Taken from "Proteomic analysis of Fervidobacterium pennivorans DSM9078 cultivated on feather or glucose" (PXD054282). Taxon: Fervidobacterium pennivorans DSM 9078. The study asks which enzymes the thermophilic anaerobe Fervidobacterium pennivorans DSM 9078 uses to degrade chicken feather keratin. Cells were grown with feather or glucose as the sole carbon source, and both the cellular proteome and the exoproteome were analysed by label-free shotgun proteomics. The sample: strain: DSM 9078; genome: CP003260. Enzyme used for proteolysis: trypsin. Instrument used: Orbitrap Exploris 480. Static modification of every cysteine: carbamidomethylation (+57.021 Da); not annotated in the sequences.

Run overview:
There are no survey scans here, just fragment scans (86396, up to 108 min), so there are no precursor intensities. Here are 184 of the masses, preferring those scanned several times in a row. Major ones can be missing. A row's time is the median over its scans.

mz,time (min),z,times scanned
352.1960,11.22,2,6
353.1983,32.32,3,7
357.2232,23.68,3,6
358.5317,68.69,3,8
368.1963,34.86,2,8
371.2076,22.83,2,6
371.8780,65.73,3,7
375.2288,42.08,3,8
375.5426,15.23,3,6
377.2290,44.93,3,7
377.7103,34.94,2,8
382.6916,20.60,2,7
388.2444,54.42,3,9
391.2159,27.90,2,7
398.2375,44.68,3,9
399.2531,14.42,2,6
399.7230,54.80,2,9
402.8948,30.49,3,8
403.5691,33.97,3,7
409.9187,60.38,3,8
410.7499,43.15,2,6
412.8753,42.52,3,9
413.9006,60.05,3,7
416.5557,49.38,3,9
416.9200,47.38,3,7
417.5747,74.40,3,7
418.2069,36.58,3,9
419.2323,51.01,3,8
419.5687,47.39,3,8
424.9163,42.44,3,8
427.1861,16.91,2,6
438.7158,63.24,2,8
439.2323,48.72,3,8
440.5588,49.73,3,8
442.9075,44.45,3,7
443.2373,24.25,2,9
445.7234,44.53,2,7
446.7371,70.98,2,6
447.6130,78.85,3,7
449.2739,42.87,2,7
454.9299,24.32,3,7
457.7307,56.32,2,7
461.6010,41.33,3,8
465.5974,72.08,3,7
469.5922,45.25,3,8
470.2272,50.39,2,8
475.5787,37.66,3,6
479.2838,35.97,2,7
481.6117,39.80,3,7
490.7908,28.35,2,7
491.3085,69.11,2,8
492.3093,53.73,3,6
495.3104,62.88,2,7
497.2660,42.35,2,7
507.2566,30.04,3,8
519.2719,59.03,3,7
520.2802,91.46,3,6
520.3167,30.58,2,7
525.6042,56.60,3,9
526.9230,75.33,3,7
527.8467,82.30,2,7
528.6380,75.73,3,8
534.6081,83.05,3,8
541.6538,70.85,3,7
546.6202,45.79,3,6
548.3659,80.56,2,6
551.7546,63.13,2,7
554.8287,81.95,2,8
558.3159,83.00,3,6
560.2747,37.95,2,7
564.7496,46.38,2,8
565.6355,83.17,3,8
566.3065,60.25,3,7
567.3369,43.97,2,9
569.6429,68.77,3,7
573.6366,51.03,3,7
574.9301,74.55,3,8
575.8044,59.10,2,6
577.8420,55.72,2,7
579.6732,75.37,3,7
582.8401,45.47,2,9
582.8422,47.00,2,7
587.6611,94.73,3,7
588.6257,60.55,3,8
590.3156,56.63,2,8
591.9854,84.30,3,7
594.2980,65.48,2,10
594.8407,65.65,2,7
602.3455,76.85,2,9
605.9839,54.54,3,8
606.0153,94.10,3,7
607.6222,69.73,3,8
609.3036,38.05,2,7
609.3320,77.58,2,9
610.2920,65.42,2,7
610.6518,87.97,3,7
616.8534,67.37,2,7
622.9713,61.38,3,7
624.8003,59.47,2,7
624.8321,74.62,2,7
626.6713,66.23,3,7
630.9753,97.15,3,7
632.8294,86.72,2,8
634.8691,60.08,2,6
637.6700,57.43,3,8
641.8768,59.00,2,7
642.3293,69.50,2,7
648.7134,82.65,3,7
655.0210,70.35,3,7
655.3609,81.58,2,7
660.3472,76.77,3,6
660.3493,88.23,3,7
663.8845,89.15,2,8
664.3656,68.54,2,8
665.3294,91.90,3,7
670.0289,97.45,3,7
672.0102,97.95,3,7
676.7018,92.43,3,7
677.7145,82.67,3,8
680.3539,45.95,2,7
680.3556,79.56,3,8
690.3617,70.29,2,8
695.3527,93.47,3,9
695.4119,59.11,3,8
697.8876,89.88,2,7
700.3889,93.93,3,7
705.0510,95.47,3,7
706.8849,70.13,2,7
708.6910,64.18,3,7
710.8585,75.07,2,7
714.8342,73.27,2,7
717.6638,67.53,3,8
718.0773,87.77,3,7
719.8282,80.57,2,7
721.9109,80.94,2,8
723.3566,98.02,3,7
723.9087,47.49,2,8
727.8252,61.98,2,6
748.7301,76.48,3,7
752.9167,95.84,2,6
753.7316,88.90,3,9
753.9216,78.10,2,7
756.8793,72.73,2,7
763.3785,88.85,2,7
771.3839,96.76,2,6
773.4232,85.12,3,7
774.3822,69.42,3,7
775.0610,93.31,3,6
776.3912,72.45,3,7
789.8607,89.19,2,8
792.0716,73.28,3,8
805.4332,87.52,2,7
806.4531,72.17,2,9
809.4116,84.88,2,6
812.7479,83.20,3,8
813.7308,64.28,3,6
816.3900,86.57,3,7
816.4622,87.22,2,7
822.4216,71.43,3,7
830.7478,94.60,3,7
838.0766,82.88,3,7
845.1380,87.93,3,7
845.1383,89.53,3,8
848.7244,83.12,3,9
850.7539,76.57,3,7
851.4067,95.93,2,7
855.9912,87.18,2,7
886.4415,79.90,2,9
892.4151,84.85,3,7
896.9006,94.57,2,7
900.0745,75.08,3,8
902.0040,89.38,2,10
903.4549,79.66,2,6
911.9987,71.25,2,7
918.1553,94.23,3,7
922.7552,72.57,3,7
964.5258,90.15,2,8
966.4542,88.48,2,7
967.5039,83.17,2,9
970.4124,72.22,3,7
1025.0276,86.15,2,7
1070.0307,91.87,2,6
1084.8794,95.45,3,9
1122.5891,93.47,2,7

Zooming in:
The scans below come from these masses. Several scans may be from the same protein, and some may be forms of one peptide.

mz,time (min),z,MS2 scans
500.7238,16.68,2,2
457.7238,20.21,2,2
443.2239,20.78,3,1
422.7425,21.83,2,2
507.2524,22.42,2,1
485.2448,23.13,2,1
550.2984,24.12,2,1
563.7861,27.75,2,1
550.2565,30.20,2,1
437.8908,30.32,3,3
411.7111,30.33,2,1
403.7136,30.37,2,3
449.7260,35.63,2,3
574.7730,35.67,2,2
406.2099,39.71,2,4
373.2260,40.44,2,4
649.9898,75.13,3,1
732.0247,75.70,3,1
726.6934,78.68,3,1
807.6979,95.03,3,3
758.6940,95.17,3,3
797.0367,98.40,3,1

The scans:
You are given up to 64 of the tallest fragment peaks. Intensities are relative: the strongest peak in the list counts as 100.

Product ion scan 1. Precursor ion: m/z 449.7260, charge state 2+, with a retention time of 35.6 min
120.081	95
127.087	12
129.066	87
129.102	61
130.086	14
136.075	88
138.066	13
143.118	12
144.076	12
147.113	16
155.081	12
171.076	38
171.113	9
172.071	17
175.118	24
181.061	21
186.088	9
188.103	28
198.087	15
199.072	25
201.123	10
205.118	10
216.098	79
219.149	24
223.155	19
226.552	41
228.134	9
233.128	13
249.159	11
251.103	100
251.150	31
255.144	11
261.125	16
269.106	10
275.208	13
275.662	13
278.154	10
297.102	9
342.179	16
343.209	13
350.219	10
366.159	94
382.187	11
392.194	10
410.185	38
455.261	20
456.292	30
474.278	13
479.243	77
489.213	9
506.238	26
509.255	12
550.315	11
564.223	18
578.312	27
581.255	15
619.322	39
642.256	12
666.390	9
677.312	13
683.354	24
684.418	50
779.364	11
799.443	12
Explained peaks:
188.10 a2
198.09 b2-H2O
199.07 b2-NH3
205.12 y2
216.10 b2
228.13 y4(2+)
342.18 y6(2+)
455.26 y4
564.22 b5-NH3
581.26 b5
677.31 b6-NH3
683.35 y6
Proposed peptide: TNPMHIVS
Confidence: 90%
Other candidates: n/a

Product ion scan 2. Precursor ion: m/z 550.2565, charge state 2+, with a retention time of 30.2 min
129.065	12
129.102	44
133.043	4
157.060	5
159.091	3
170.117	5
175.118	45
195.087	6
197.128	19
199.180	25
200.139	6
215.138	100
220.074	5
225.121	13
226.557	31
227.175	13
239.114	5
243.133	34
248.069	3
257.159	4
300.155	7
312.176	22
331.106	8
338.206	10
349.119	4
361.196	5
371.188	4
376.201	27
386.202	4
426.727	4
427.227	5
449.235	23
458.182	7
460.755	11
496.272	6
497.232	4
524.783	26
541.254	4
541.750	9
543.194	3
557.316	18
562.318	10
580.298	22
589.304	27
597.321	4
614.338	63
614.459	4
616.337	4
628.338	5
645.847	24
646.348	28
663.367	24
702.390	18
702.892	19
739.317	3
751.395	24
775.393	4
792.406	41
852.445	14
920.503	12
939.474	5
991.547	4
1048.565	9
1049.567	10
Explained peaks:
133.04 a1
159.09 imm(W)
175.12 y1
220.07 a2
248.07 b2
331.11 b3-H2O
349.12 b3
361.20 y2
376.20 y6(2+)
426.73 y7(2+)
541.25 parent-H2O(2+)
543.19 b5
557.32 y4
614.34 y5
739.32 b7
751.40 y6
852.45 y7
939.47 y8
Proposed peptide: CSTHGPVWR
Confidence: 99%
Other candidates: n/a

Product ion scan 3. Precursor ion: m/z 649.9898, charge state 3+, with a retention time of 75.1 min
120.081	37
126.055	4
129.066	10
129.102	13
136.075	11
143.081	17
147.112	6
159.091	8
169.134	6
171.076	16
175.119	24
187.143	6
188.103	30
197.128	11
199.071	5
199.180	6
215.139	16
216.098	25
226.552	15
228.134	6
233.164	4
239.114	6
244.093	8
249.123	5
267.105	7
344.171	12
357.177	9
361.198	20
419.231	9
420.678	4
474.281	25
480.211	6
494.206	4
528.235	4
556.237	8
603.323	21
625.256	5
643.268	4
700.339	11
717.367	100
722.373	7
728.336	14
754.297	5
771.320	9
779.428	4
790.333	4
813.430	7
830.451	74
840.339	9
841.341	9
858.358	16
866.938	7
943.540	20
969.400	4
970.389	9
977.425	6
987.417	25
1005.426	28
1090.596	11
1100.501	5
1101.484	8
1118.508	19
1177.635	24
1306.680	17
Explained peaks:
120.08 imm(F)
159.09 imm(W)
175.12 y1
188.10 a2
199.07 b2-NH3
216.10 b2
228.13 IN internal
239.11 TH internal
244.09 NE internal
344.17 y2-NH3
357.18 INE internal
361.20 y2
420.68 b8-H2O(2+)
474.28 y3
494.21 b9-H2O(2+)
603.32 y4
625.26 b6-NH3
700.34 y5-NH3
717.37 y5
722.37 y11(2+)
754.30 b7-NH3
771.32 b7
813.43 y6-NH3
830.45 y6
840.34 b8-H2O
841.34 b8-H2O+i
858.36 b8
866.94 y14(2+)
943.54 y7
977.43 a9
987.42 b9-H2O
1005.43 b9
1090.60 y8
1100.50 b10-H2O
1101.48 b10-NH3
1118.51 b10
1177.64 y9
1306.68 y10
Proposed peptide: NTSTTHESFIINEIWR
Confidence: 99%
Other candidates: n/a

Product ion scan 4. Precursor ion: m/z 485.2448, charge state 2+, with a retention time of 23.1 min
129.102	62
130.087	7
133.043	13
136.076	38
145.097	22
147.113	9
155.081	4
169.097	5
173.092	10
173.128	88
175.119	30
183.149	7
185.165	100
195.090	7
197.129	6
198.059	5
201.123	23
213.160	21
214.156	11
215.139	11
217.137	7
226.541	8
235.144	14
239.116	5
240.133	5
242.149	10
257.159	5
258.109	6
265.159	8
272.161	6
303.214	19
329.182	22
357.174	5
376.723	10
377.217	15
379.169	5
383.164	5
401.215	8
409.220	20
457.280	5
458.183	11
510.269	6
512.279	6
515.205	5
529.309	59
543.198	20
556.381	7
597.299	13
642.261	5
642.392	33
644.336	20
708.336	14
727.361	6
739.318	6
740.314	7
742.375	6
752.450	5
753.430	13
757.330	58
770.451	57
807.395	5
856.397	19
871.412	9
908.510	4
Explained peaks:
133.04 imm(C(cam))
185.17 a2
197.13 y2-H2O
213.16 b2
215.14 y2
272.16 y3
379.17 y7(2+)
409.22 y4
510.27 y5
597.30 y6
739.32 y7-H2O
757.33 y7
856.40 y8
Proposed peptide: IVCSTHGPV
Confidence: 99%
Other candidates: n/a

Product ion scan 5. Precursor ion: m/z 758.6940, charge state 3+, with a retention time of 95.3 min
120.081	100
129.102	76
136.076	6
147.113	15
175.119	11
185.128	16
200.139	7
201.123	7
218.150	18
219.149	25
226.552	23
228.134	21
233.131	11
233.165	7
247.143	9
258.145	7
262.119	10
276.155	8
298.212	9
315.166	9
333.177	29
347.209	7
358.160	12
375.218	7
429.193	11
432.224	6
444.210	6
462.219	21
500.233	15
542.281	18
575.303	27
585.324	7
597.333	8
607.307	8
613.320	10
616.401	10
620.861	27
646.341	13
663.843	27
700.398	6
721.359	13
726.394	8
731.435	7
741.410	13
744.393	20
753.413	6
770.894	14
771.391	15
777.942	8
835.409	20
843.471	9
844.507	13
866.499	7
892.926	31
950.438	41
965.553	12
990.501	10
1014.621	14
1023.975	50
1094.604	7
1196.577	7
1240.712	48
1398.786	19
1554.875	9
Explained peaks:
120.08 imm(F)
136.08 imm(Y)
175.12 y1
200.14 a3
228.13 b3
607.31 y9(2+)
663.84 y10(2+)
721.36 y11(2+)
770.89 y12(2+)
771.39 y12(2+)+i
835.41 y13(2+)
892.93 y14(2+)
950.44 y15(2+)
1023.98 y16(2+)
1196.58 y9-NH3
Proposed peptide: GGIFDDEVDISYFENEIRR
Confidence: 99%
Other candidates: n/a

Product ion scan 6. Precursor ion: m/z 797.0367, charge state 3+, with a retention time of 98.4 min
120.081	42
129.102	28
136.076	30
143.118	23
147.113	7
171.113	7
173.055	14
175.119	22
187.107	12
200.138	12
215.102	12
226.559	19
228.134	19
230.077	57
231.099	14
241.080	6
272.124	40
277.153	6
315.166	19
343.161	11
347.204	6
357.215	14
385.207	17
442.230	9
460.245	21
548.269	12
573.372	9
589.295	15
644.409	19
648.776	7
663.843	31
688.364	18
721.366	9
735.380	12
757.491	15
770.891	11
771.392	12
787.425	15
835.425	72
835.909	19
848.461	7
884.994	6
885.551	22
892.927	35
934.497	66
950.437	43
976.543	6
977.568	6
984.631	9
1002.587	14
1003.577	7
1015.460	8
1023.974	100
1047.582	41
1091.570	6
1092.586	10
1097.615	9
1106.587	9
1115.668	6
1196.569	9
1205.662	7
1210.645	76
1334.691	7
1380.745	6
Relative to scan 5, the neutral mass is about 115.03 Da heavier. Recurring here: scan 5's y1, y10(2+), y12(2+), y14(2+), y15(2+) and y16(2+). Shifted by that mass: that scan's b3 to 343.16 (b4 here).
Explained peaks:
120.08 imm(F)
136.08 imm(Y)
173.06 b2
175.12 y1
228.13 GGI internal
230.08 b3
315.17 a4
343.16 b4
663.84 y10(2+)
770.89 y12(2+)
771.39 y12(2+)+i
892.93 y14(2+)
950.44 y15(2+)
1015.46 y16-NH3(2+)
1023.97 y16(2+)
1196.57 y9-NH3
Proposed peptide: DGGIFDDEVDISYFENEIRR
Confidence: 99%
Other candidates: n/a

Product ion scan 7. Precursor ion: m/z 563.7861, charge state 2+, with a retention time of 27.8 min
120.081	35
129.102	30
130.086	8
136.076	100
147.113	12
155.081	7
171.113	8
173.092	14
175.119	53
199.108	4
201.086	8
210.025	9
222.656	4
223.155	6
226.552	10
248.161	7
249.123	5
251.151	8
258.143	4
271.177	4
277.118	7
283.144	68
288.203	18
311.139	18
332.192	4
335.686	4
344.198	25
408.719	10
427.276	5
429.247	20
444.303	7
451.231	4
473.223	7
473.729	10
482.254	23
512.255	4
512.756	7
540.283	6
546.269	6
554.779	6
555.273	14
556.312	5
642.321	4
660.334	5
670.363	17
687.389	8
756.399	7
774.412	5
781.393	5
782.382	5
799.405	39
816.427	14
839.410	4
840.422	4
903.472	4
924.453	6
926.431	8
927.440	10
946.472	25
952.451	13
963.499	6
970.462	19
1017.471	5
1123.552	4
Explained peaks:
120.08 imm(F)
136.08 imm(Y)
175.12 y1
249.12 FE-CO internal
277.12 FE internal
283.14 a2
311.14 b2
335.69 y5-NH3(2+)
344.20 y5(2+)
408.72 y6(2+)
427.28 y3-NH3
444.30 y3
482.25 y7(2+)
554.78 parent-H2O(2+)
555.27 parent-NH3(2+)
670.36 y5-NH3
687.39 y5
799.41 y6-NH3
816.43 y6
924.45 a7
946.47 y7-NH3
952.45 b7
963.50 y7
Proposed peptide: YFENEIRR
Confidence: 98%
Other candidates: n/a

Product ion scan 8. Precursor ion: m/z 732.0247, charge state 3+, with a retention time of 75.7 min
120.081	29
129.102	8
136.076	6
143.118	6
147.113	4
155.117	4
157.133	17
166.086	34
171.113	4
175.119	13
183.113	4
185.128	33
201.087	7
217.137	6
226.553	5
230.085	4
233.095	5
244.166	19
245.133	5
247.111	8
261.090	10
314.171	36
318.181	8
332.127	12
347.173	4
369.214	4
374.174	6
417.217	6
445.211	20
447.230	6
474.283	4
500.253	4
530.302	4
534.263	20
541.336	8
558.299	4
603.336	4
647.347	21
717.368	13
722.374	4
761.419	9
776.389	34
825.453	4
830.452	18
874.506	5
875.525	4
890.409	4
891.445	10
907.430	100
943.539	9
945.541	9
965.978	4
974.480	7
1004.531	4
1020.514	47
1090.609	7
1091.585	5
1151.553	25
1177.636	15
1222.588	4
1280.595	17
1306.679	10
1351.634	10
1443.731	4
Against scan 3, the neutral mass is about 246.10 Da heavier. The peaks in common include scan 3's y3, y5, y6, y7, y8, y9, y10 and y11(2+).
Explained peaks:
120.08 imm(F)
175.12 y1
183.11 b2-CH4SO
247.11 b2
474.28 y3
717.37 y5
722.37 y11(2+)
830.45 y6
943.54 y7
965.98 y16-NH3(2+)
974.48 y16(2+)
1090.61 y8
1177.64 y9
1306.68 y10
1443.73 y11
Proposed peptide: VM[Oxidation]NTSTTHESFIINEIWR
Confidence: 99%
Other candidates: n/a
Probable co-eluting peptide: IAEMIMELSNSAR, 2+, precursor 732.86. Ions: b2 185.13, b3 314.17, b4 445.21, y4 447.23, y5 534.26, b5 558.30, y6 647.35, y7 776.39, y8 907.43, y9 1020.51, y10 1151.55, y11 1280.60, y12 1351.63

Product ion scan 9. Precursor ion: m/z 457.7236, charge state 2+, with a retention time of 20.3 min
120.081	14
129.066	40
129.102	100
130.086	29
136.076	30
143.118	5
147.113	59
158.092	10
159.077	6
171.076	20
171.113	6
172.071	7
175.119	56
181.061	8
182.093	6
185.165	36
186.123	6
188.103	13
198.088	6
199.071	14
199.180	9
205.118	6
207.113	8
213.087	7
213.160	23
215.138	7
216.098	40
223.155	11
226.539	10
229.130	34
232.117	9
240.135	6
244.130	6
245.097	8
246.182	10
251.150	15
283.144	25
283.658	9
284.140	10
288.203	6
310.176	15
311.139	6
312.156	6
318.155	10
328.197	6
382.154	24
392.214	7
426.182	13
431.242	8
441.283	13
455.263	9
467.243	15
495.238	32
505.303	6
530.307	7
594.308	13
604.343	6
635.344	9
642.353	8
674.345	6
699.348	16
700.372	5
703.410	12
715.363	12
Explained peaks:
188.10 a2
198.09 b2-H2O
199.07 b2-NH3
205.12 y2
216.10 b2
455.26 y4
699.35 y6
Proposed peptide: TNPM[Oxidation]HIVS
Confidence: 35%
Other candidates: anything else [65%]

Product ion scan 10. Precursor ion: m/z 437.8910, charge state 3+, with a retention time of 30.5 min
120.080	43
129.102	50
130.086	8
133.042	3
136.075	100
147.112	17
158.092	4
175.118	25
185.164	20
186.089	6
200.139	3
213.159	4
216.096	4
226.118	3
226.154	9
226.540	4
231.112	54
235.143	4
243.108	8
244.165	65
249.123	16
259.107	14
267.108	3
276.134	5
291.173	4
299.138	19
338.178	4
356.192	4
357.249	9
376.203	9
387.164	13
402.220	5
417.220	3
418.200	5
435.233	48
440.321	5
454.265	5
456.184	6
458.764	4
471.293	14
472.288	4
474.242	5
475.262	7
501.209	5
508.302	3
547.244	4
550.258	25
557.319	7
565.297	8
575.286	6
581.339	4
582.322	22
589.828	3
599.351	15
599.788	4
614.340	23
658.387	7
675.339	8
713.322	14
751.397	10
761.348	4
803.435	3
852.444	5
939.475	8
Against scan 2, the neutral mass is about 212.15 Da heavier. Shared peaks include that scan's y1, y4, y5, y6, y6(2+), y7 and y8.
Explained peaks:
133.04 imm(C(cam))
158.09 y1-NH3
175.12 y1
185.16 a2
213.16 b2
376.20 y6(2+)
550.26 y9(2+)
557.32 y4
599.79 y10(2+)
614.34 y5
751.40 y6
852.44 y7
939.48 y8
Proposed peptide: IVCSTHGPVWR
Confidence: 99%
Other candidates: n/a

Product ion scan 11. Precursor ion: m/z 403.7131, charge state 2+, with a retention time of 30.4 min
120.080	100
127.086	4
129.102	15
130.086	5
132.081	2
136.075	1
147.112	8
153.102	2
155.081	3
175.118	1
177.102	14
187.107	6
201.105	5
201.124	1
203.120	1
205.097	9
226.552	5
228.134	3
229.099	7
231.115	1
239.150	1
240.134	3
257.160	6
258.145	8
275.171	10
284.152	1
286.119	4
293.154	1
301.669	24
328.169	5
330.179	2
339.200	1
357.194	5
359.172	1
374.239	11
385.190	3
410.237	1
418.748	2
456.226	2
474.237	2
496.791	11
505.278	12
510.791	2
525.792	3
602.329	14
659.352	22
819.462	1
Explained peaks:
120.08 imm(F)
127.09 GP-CO internal
129.10 y1-H2O
130.09 y1-NH3
147.11 y1
155.08 GP internal
177.10 a2
201.11 PM-CO internal
203.12 MV-CO internal
205.10 b2
228.13 VQ internal
229.10 PM internal
231.12 MV internal
257.16 y2-H2O
258.15 y2-NH3
275.17 y2
286.12 GPM internal
293.15 y5-NH3(2+)
301.67 y5(2+)
328.17 PMV internal
330.18 y6(2+)
359.17 MVQ internal
374.24 y3
385.19 GPMV internal
456.23 PMVQ internal
505.28 y4
602.33 y5
659.35 y6
Proposed peptide: FGPMVQK
Confidence: 99%
Other candidates: n/a

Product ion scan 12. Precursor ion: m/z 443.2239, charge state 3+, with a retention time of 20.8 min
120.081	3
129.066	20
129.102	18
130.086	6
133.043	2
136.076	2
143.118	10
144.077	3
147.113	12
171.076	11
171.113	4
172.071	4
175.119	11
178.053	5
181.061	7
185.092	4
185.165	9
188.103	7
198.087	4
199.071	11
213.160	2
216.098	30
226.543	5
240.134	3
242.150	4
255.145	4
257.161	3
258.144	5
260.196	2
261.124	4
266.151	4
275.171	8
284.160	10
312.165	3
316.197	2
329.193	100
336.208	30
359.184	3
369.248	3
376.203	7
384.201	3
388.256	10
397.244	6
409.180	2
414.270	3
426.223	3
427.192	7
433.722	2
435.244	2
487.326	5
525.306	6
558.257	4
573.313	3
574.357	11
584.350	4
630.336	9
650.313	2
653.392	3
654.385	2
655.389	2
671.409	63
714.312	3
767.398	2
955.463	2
Explained peaks:
133.04 imm(C(cam))
175.12 y1
185.17 a2
213.16 b2
359.18 y2-H2O
384.20 y6(2+)
558.26 y9(2+)
573.31 y4
630.34 y5
767.40 y6
Proposed peptide: IVCSTHGPVW[Oxidation]R
Confidence: 40%
Other candidates: anything else [60%]

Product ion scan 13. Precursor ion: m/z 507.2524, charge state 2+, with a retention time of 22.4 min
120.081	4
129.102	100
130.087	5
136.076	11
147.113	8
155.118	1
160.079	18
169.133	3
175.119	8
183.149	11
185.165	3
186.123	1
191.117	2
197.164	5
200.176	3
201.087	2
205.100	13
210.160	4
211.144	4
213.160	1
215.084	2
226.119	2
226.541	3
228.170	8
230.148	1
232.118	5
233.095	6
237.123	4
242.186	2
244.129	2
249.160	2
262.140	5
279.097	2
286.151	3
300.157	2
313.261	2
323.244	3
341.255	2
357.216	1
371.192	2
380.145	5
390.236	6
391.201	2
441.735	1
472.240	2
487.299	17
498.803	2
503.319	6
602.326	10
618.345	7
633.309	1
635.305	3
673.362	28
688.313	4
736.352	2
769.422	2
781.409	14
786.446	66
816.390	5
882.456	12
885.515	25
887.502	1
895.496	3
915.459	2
Explained peaks:
129.10 y1-H2O
130.09 y1-NH3
136.08 imm(Y)
147.11 y1
205.10 a2
215.08 b2-H2O
233.10 b2
244.13 y2-H2O
262.14 y2
357.22 DIK internal
380.15 TYD internal
390.24 y3
441.74 y7(2+)
472.24 DIKD internal
503.32 y4
618.35 y5
781.41 y6
882.46 y7
Proposed peptide: MTYDIKDK
Confidence: 99%
Other candidates: n/a

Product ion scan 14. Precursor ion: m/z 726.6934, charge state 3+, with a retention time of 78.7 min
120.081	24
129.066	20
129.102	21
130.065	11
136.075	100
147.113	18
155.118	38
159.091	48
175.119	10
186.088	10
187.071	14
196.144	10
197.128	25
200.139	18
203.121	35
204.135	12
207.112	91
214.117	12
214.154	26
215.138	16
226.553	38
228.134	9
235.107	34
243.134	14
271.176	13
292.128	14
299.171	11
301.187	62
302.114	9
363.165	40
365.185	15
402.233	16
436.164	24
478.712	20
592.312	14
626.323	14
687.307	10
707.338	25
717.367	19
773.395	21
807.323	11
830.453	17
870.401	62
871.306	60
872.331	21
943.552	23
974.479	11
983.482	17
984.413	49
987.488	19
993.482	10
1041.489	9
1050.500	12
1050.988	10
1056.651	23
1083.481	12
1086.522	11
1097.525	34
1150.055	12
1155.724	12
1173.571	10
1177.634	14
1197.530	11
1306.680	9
Against scan 8, the neutral mass is about 15.99 Da lighter. Shared peaks include scan 8's y1, y5, y6, y9, y10 and y16(2+).
Explained peaks:
120.08 imm(F)
159.09 imm(W)
175.12 y1
203.12 a2
717.37 y5
830.45 y6
974.48 y16(2+)
984.41 b9-NH3
993.48 b17-H2O(2+)
1177.63 y9
1306.68 y10
Proposed peptide: VMNTSTTHESFIINEIWR
Confidence: 90%
Other candidates: n/a

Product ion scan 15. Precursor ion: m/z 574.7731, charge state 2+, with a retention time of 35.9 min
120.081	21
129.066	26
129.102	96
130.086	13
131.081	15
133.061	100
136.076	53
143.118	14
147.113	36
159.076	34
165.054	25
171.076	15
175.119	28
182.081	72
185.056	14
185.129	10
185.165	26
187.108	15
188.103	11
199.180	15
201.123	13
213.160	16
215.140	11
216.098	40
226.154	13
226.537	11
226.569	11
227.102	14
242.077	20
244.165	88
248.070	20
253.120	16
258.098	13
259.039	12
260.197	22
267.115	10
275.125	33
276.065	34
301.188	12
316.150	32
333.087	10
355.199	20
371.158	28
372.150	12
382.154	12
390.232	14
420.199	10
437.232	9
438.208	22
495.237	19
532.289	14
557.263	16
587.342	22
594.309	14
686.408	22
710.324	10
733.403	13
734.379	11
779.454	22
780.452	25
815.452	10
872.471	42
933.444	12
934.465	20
Explained peaks:
129.10 y1-H2O
130.09 y1-NH3
147.11 y1
226.15 y2-H2O
244.17 y2
248.07 a2
276.07 b2
333.09 b3
355.20 y3-H2O
587.34 y5
686.41 y6
815.45 y7
872.47 y8
Proposed peptide: DCGEVTLEPK selected as M+1
Confidence: 85%
Other candidates: anything else [15%]

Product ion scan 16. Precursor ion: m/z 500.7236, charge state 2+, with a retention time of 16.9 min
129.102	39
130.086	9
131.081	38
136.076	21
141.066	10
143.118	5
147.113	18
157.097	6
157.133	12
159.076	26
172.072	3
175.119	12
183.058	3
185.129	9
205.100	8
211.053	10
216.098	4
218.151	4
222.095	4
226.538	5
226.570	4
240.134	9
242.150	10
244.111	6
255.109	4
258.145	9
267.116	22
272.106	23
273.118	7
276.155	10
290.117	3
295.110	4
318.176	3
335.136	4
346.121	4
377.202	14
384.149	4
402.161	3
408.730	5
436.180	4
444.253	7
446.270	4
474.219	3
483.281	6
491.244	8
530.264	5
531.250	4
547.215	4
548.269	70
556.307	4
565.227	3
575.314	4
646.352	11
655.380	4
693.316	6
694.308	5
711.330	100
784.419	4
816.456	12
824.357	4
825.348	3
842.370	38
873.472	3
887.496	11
Explained peaks:
129.10 y1-H2O
130.09 y1-NH3
131.08 a2
136.08 imm(Y)
141.07 b2-H2O
147.11 y1
159.08 b2
172.07 GN internal
216.10 NT internal
255.11 GNT-H2O internal
258.15 y2-H2O
267.12 MY-CO internal
272.11 b3-H2O
273.12 GNT internal
276.16 y2
290.12 b3
295.11 MY internal
335.14 YGN internal
377.20 y3
402.16 GNTE internal
436.18 YGNT internal
474.22 y4-NH3
491.24 y4
548.27 y5
693.32 y6-H2O
694.31 y6-NH3
711.33 y6
824.36 y7-H2O
825.35 y7-NH3
842.37 y7
Proposed peptide: GTMYGNTEK
Confidence: 99%
Other candidates: n/a

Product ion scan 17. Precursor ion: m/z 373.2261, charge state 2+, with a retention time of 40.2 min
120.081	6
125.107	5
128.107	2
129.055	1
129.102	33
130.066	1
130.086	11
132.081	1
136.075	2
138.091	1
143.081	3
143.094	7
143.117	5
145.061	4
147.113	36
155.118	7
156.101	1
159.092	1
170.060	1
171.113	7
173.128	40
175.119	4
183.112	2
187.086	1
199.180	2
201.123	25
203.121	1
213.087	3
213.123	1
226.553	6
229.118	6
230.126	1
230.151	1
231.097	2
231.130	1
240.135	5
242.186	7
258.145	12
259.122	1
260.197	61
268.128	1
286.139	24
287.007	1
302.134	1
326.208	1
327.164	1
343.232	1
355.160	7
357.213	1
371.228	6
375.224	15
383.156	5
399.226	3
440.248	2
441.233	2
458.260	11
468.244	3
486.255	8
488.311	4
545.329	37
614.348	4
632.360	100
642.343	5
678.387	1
Explained peaks:
129.10 y1-H2O
130.09 y1-NH3
143.12 GL-CO internal
145.06 SG internal
147.11 y1
171.11 GL internal
173.13 a2
183.11 b2-H2O
201.12 b2
229.12 LD internal
230.15 a3
240.14 b3-H2O
242.19 y2-H2O
258.15 b3
260.20 y2
286.14 GLD internal
343.23 a4
357.21 y3-H2O
371.23 b4
375.22 y3
399.23 GLDI internal
458.26 a5
468.24 b5-H2O
486.26 b5
488.31 y4
545.33 y5
614.35 y6-H2O
632.36 y6
Proposed peptide: LSGLDIK
Confidence: 99%
Other candidates: n/a

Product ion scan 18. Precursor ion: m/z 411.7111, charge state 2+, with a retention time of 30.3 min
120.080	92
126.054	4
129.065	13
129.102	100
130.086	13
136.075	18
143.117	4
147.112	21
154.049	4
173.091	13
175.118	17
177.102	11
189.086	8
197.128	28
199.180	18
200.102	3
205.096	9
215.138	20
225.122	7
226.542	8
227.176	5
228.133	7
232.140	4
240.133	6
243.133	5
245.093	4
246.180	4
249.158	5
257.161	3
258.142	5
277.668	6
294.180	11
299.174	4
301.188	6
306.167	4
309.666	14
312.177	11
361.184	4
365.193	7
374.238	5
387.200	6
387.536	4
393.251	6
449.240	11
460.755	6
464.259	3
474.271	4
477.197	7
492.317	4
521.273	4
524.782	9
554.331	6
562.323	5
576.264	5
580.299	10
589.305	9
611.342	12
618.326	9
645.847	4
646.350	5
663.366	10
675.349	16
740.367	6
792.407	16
Compared with scan 11, the neutral mass is about 16.00 Da heavier. Shared peaks include that scan's b2, y1 and y3. Shifted by that mass, divided by the ion's charge: scan 11's y4 to 521.27, y5 to 618.33, y5(2+) to 309.67, y6 to 675.35.
Explained peaks:
120.08 imm(F)
129.10 y1-H2O
130.09 y1-NH3
147.11 y1
177.10 a2
205.10 b2
257.16 y2-H2O
258.14 y2-NH3
277.67 y5-CH4SO(2+)
309.67 y5(2+)
374.24 y3
521.27 y4
554.33 y5-CH4SO
618.33 y5
675.35 y6
Proposed peptide: FGPM[Oxidation]VQK
Confidence: 99%
Other candidates: n/a

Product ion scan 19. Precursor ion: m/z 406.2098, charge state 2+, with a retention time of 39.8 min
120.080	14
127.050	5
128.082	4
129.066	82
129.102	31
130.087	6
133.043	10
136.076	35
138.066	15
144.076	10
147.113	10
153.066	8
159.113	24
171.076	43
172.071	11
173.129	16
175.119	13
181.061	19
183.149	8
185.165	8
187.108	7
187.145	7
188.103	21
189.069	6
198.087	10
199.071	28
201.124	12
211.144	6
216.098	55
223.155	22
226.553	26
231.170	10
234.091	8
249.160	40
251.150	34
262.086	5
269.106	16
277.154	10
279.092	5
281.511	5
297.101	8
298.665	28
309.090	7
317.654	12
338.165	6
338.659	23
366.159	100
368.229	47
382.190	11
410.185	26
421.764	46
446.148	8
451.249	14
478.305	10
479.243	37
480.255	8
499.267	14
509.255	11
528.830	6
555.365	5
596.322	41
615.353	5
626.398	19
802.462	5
Compared with scan 1, the neutral mass is about 87.03 Da lighter. Recurring here: that scan's b2. Moved by the same mass, divided by the ion's charge: scan 1's y4 to 368.23 (y3 here), y6 to 596.32 (y5 here), y6(2+) to 298.67 (y5(2+) here).
Explained peaks:
188.10 a2
198.09 b2-H2O
199.07 b2-NH3
216.10 b2
231.17 y2
298.67 y5(2+)
366.16 PMH internal
368.23 y3
382.19 MHI internal
479.24 PMHI internal
499.27 y4
596.32 y5
Proposed peptide: TNPMHIV
Confidence: 95%
Other candidates: n/a

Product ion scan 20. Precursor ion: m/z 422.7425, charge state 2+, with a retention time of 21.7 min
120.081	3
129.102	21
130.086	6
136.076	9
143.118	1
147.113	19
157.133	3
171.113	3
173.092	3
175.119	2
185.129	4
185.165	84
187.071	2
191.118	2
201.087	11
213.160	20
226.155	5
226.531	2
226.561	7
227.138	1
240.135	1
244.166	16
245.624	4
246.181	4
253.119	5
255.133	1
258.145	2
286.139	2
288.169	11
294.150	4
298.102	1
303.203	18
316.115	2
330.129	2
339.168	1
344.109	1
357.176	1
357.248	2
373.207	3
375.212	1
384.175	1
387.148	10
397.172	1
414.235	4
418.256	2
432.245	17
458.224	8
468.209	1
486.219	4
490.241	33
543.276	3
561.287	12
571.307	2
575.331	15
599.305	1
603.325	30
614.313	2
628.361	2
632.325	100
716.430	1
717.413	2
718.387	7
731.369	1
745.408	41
Explained peaks:
129.10 y1-H2O
130.09 y1-NH3
147.11 y1
157.13 LA-CO internal
173.09 AE-CO internal
185.13 LA internal
185.17 a2
187.07 EG internal
201.09 AE internal
213.16 b2
246.18 y2
286.14 EGV internal
298.10 EEG-H2O internal
303.20 y3
316.12 EEG internal
330.13 AEE internal
373.21 y7(2+)
387.15 AEEG internal
414.24 y4-H2O
432.25 y4
543.28 y5-H2O
561.29 y5
571.31 a6
599.31 b6
614.31 y6-H2O
632.33 y6
745.41 y7
Proposed peptide: VLAEEGVK
Confidence: 99%
Other candidates: n/a

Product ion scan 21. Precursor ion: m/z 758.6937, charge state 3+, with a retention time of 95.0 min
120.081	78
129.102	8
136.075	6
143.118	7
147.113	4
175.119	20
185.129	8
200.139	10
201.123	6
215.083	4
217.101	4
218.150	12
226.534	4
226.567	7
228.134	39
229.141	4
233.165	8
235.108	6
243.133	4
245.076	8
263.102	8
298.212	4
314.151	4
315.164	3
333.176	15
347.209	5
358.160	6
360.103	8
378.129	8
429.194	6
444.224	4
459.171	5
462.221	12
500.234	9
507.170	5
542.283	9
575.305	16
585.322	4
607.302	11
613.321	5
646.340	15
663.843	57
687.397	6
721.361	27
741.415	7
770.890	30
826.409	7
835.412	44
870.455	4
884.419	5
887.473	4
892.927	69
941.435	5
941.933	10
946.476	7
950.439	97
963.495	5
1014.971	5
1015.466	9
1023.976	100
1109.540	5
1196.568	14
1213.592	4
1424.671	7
Same precursor as scan 5 and at about the same time. Shared peaks include scan 5's y9(2+), y10(2+), y11(2+), y12(2+), y13(2+), y14(2+), y15(2+) and y16(2+).
Explained peaks:
120.08 imm(F)
136.08 imm(Y)
175.12 y1
200.14 a3
201.12 IS internal
228.13 b3
235.11 FD-CO internal
243.13 EI internal
245.08 DE internal
263.10 FD internal
360.10 DDE internal
378.13 FDD internal
459.17 DDEV internal
507.17 FDDE internal
607.30 y9(2+)
663.84 y10(2+)
721.36 y11(2+)
770.89 y12(2+)
826.41 y13-H2O(2+)
835.41 y13(2+)
884.42 y14-NH3(2+)
892.93 y14(2+)
941.44 y15-H2O(2+)
941.93 y15-NH3(2+)
946.48 y7-NH3
950.44 y15(2+)
963.50 y7
1014.97 y16-H2O(2+)
1015.47 y16-NH3(2+)
1023.98 y16(2+)
1109.54 y8-NH3
1196.57 y9-NH3
1213.59 y9
1424.67 y11-NH3
Proposed peptide: GGIFDDEVDISYFENEIRR
Confidence: 99%
Other candidates: n/a

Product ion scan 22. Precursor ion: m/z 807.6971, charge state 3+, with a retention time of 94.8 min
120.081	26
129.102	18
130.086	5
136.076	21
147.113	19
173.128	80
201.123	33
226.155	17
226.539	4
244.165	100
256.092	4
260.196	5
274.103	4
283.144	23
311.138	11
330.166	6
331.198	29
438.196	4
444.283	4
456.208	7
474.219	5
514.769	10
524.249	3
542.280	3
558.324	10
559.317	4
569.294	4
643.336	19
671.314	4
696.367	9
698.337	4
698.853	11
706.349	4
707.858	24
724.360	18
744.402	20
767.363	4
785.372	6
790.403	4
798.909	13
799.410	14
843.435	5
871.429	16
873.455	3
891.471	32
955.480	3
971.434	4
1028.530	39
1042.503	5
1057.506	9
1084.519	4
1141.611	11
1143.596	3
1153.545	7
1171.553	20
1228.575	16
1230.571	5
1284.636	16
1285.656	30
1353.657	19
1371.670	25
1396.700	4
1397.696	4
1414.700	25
Explained peaks:
120.08 imm(F)
129.10 y1-H2O
130.09 y1-NH3
136.08 imm(Y)
147.11 y1
260.20 y2
283.14 a2
311.14 b2
1228.58 y10
Proposed peptide: FYMTPMVHWPETMMTYDIK
Confidence: 60%
Other candidates: anything else [40%]

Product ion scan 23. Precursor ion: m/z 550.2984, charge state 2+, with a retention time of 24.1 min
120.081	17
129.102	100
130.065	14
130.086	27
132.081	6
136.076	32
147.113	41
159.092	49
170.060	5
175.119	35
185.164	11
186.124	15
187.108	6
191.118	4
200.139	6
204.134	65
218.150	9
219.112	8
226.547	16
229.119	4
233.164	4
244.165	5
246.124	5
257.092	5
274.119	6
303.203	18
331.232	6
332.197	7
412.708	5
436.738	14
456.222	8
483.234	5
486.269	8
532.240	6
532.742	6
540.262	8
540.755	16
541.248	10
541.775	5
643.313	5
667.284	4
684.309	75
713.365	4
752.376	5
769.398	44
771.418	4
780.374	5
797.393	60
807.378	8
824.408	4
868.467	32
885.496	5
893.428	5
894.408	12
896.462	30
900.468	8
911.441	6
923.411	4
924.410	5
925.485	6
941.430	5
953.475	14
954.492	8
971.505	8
Explained peaks:
129.10 y1-H2O
130.09 y1-NH3
136.08 imm(Y)
147.11 y1
186.12 y2-H2O
187.11 y2-NH3
204.13 y2
303.20 y3
483.23 b3
667.28 b5-NH3
684.31 b5
769.40 a6
780.37 b6-NH3
797.39 b6
868.47 a7
896.46 b7
925.49 y8-H2O
953.48 b8
Proposed peptide: RYYSNIVGK
Confidence: 99%
Other candidates: n/a

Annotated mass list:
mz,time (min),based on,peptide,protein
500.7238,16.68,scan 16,GTMYGNTEK,Flavoprotein (H9UB99)
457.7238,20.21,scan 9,TNPM[Oxidation]HIVS (only a guess),"Flavoprotein (H9UB99), if the peptide is right"
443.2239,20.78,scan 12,IVCSTHGPVW[Oxidation]R (only a guess),"Flavoprotein (H9UB99), if the peptide is right"
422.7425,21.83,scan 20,VLAEEGVK,Flavoprotein (H9UB99)
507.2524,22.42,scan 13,MTYDIKDK,Flavoprotein (H9UB99)
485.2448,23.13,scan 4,IVCSTHGPV,Flavoprotein (H9UB99)
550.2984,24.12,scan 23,RYYSNIVGK,Flavoprotein (H9UB99)
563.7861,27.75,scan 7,YFENEIRR,Flavoprotein (H9UB99)
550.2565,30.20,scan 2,CSTHGPVWR,Flavoprotein (H9UB99)
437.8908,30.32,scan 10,IVCSTHGPVWR,Flavoprotein (H9UB99)
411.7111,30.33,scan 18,FGPM[Oxidation]VQK,Flavoprotein (H9UB99)
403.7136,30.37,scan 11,FGPMVQK,Flavoprotein (H9UB99)
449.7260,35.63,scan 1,TNPMHIVS,Flavoprotein (H9UB99)
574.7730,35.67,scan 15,DCGEVTLEPK selected as M+1,ileS
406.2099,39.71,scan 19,TNPMHIV,Flavoprotein (H9UB99)
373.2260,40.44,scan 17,LSGLDIK,Flavoprotein (H9UB99)
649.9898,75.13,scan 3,NTSTTHESFIINEIWR,Flavoprotein (H9UB99)
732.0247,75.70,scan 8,VM[Oxidation]NTSTTHESFIINEIWR,Flavoprotein (H9UB99)
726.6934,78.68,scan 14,VMNTSTTHESFIINEIWR,Flavoprotein (H9UB99)
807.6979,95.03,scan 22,FYMTPMVHWPETMMTYDIK (uncertain),"Flavoprotein (H9UB99), if the peptide is right"
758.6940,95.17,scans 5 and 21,GGIFDDEVDISYFENEIRR,Flavoprotein (H9UB99)
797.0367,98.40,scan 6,DGGIFDDEVDISYFENEIRR,Flavoprotein (H9UB99)

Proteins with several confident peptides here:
- Scans 1, 2, 3, 4, 5, 6, 7, 8, 10, 11, 13, 14, 16, 17, 18, 19, 20, 21 and 23: 16 peptides of Flavoprotein (Ferpe_0664, H9UB99). These scans cover residues 152-159, 174-208, 213-238, 257-265, 273-280 and 284-301 of its 397 residues. Scans 9, 12 and 22 may belong here too.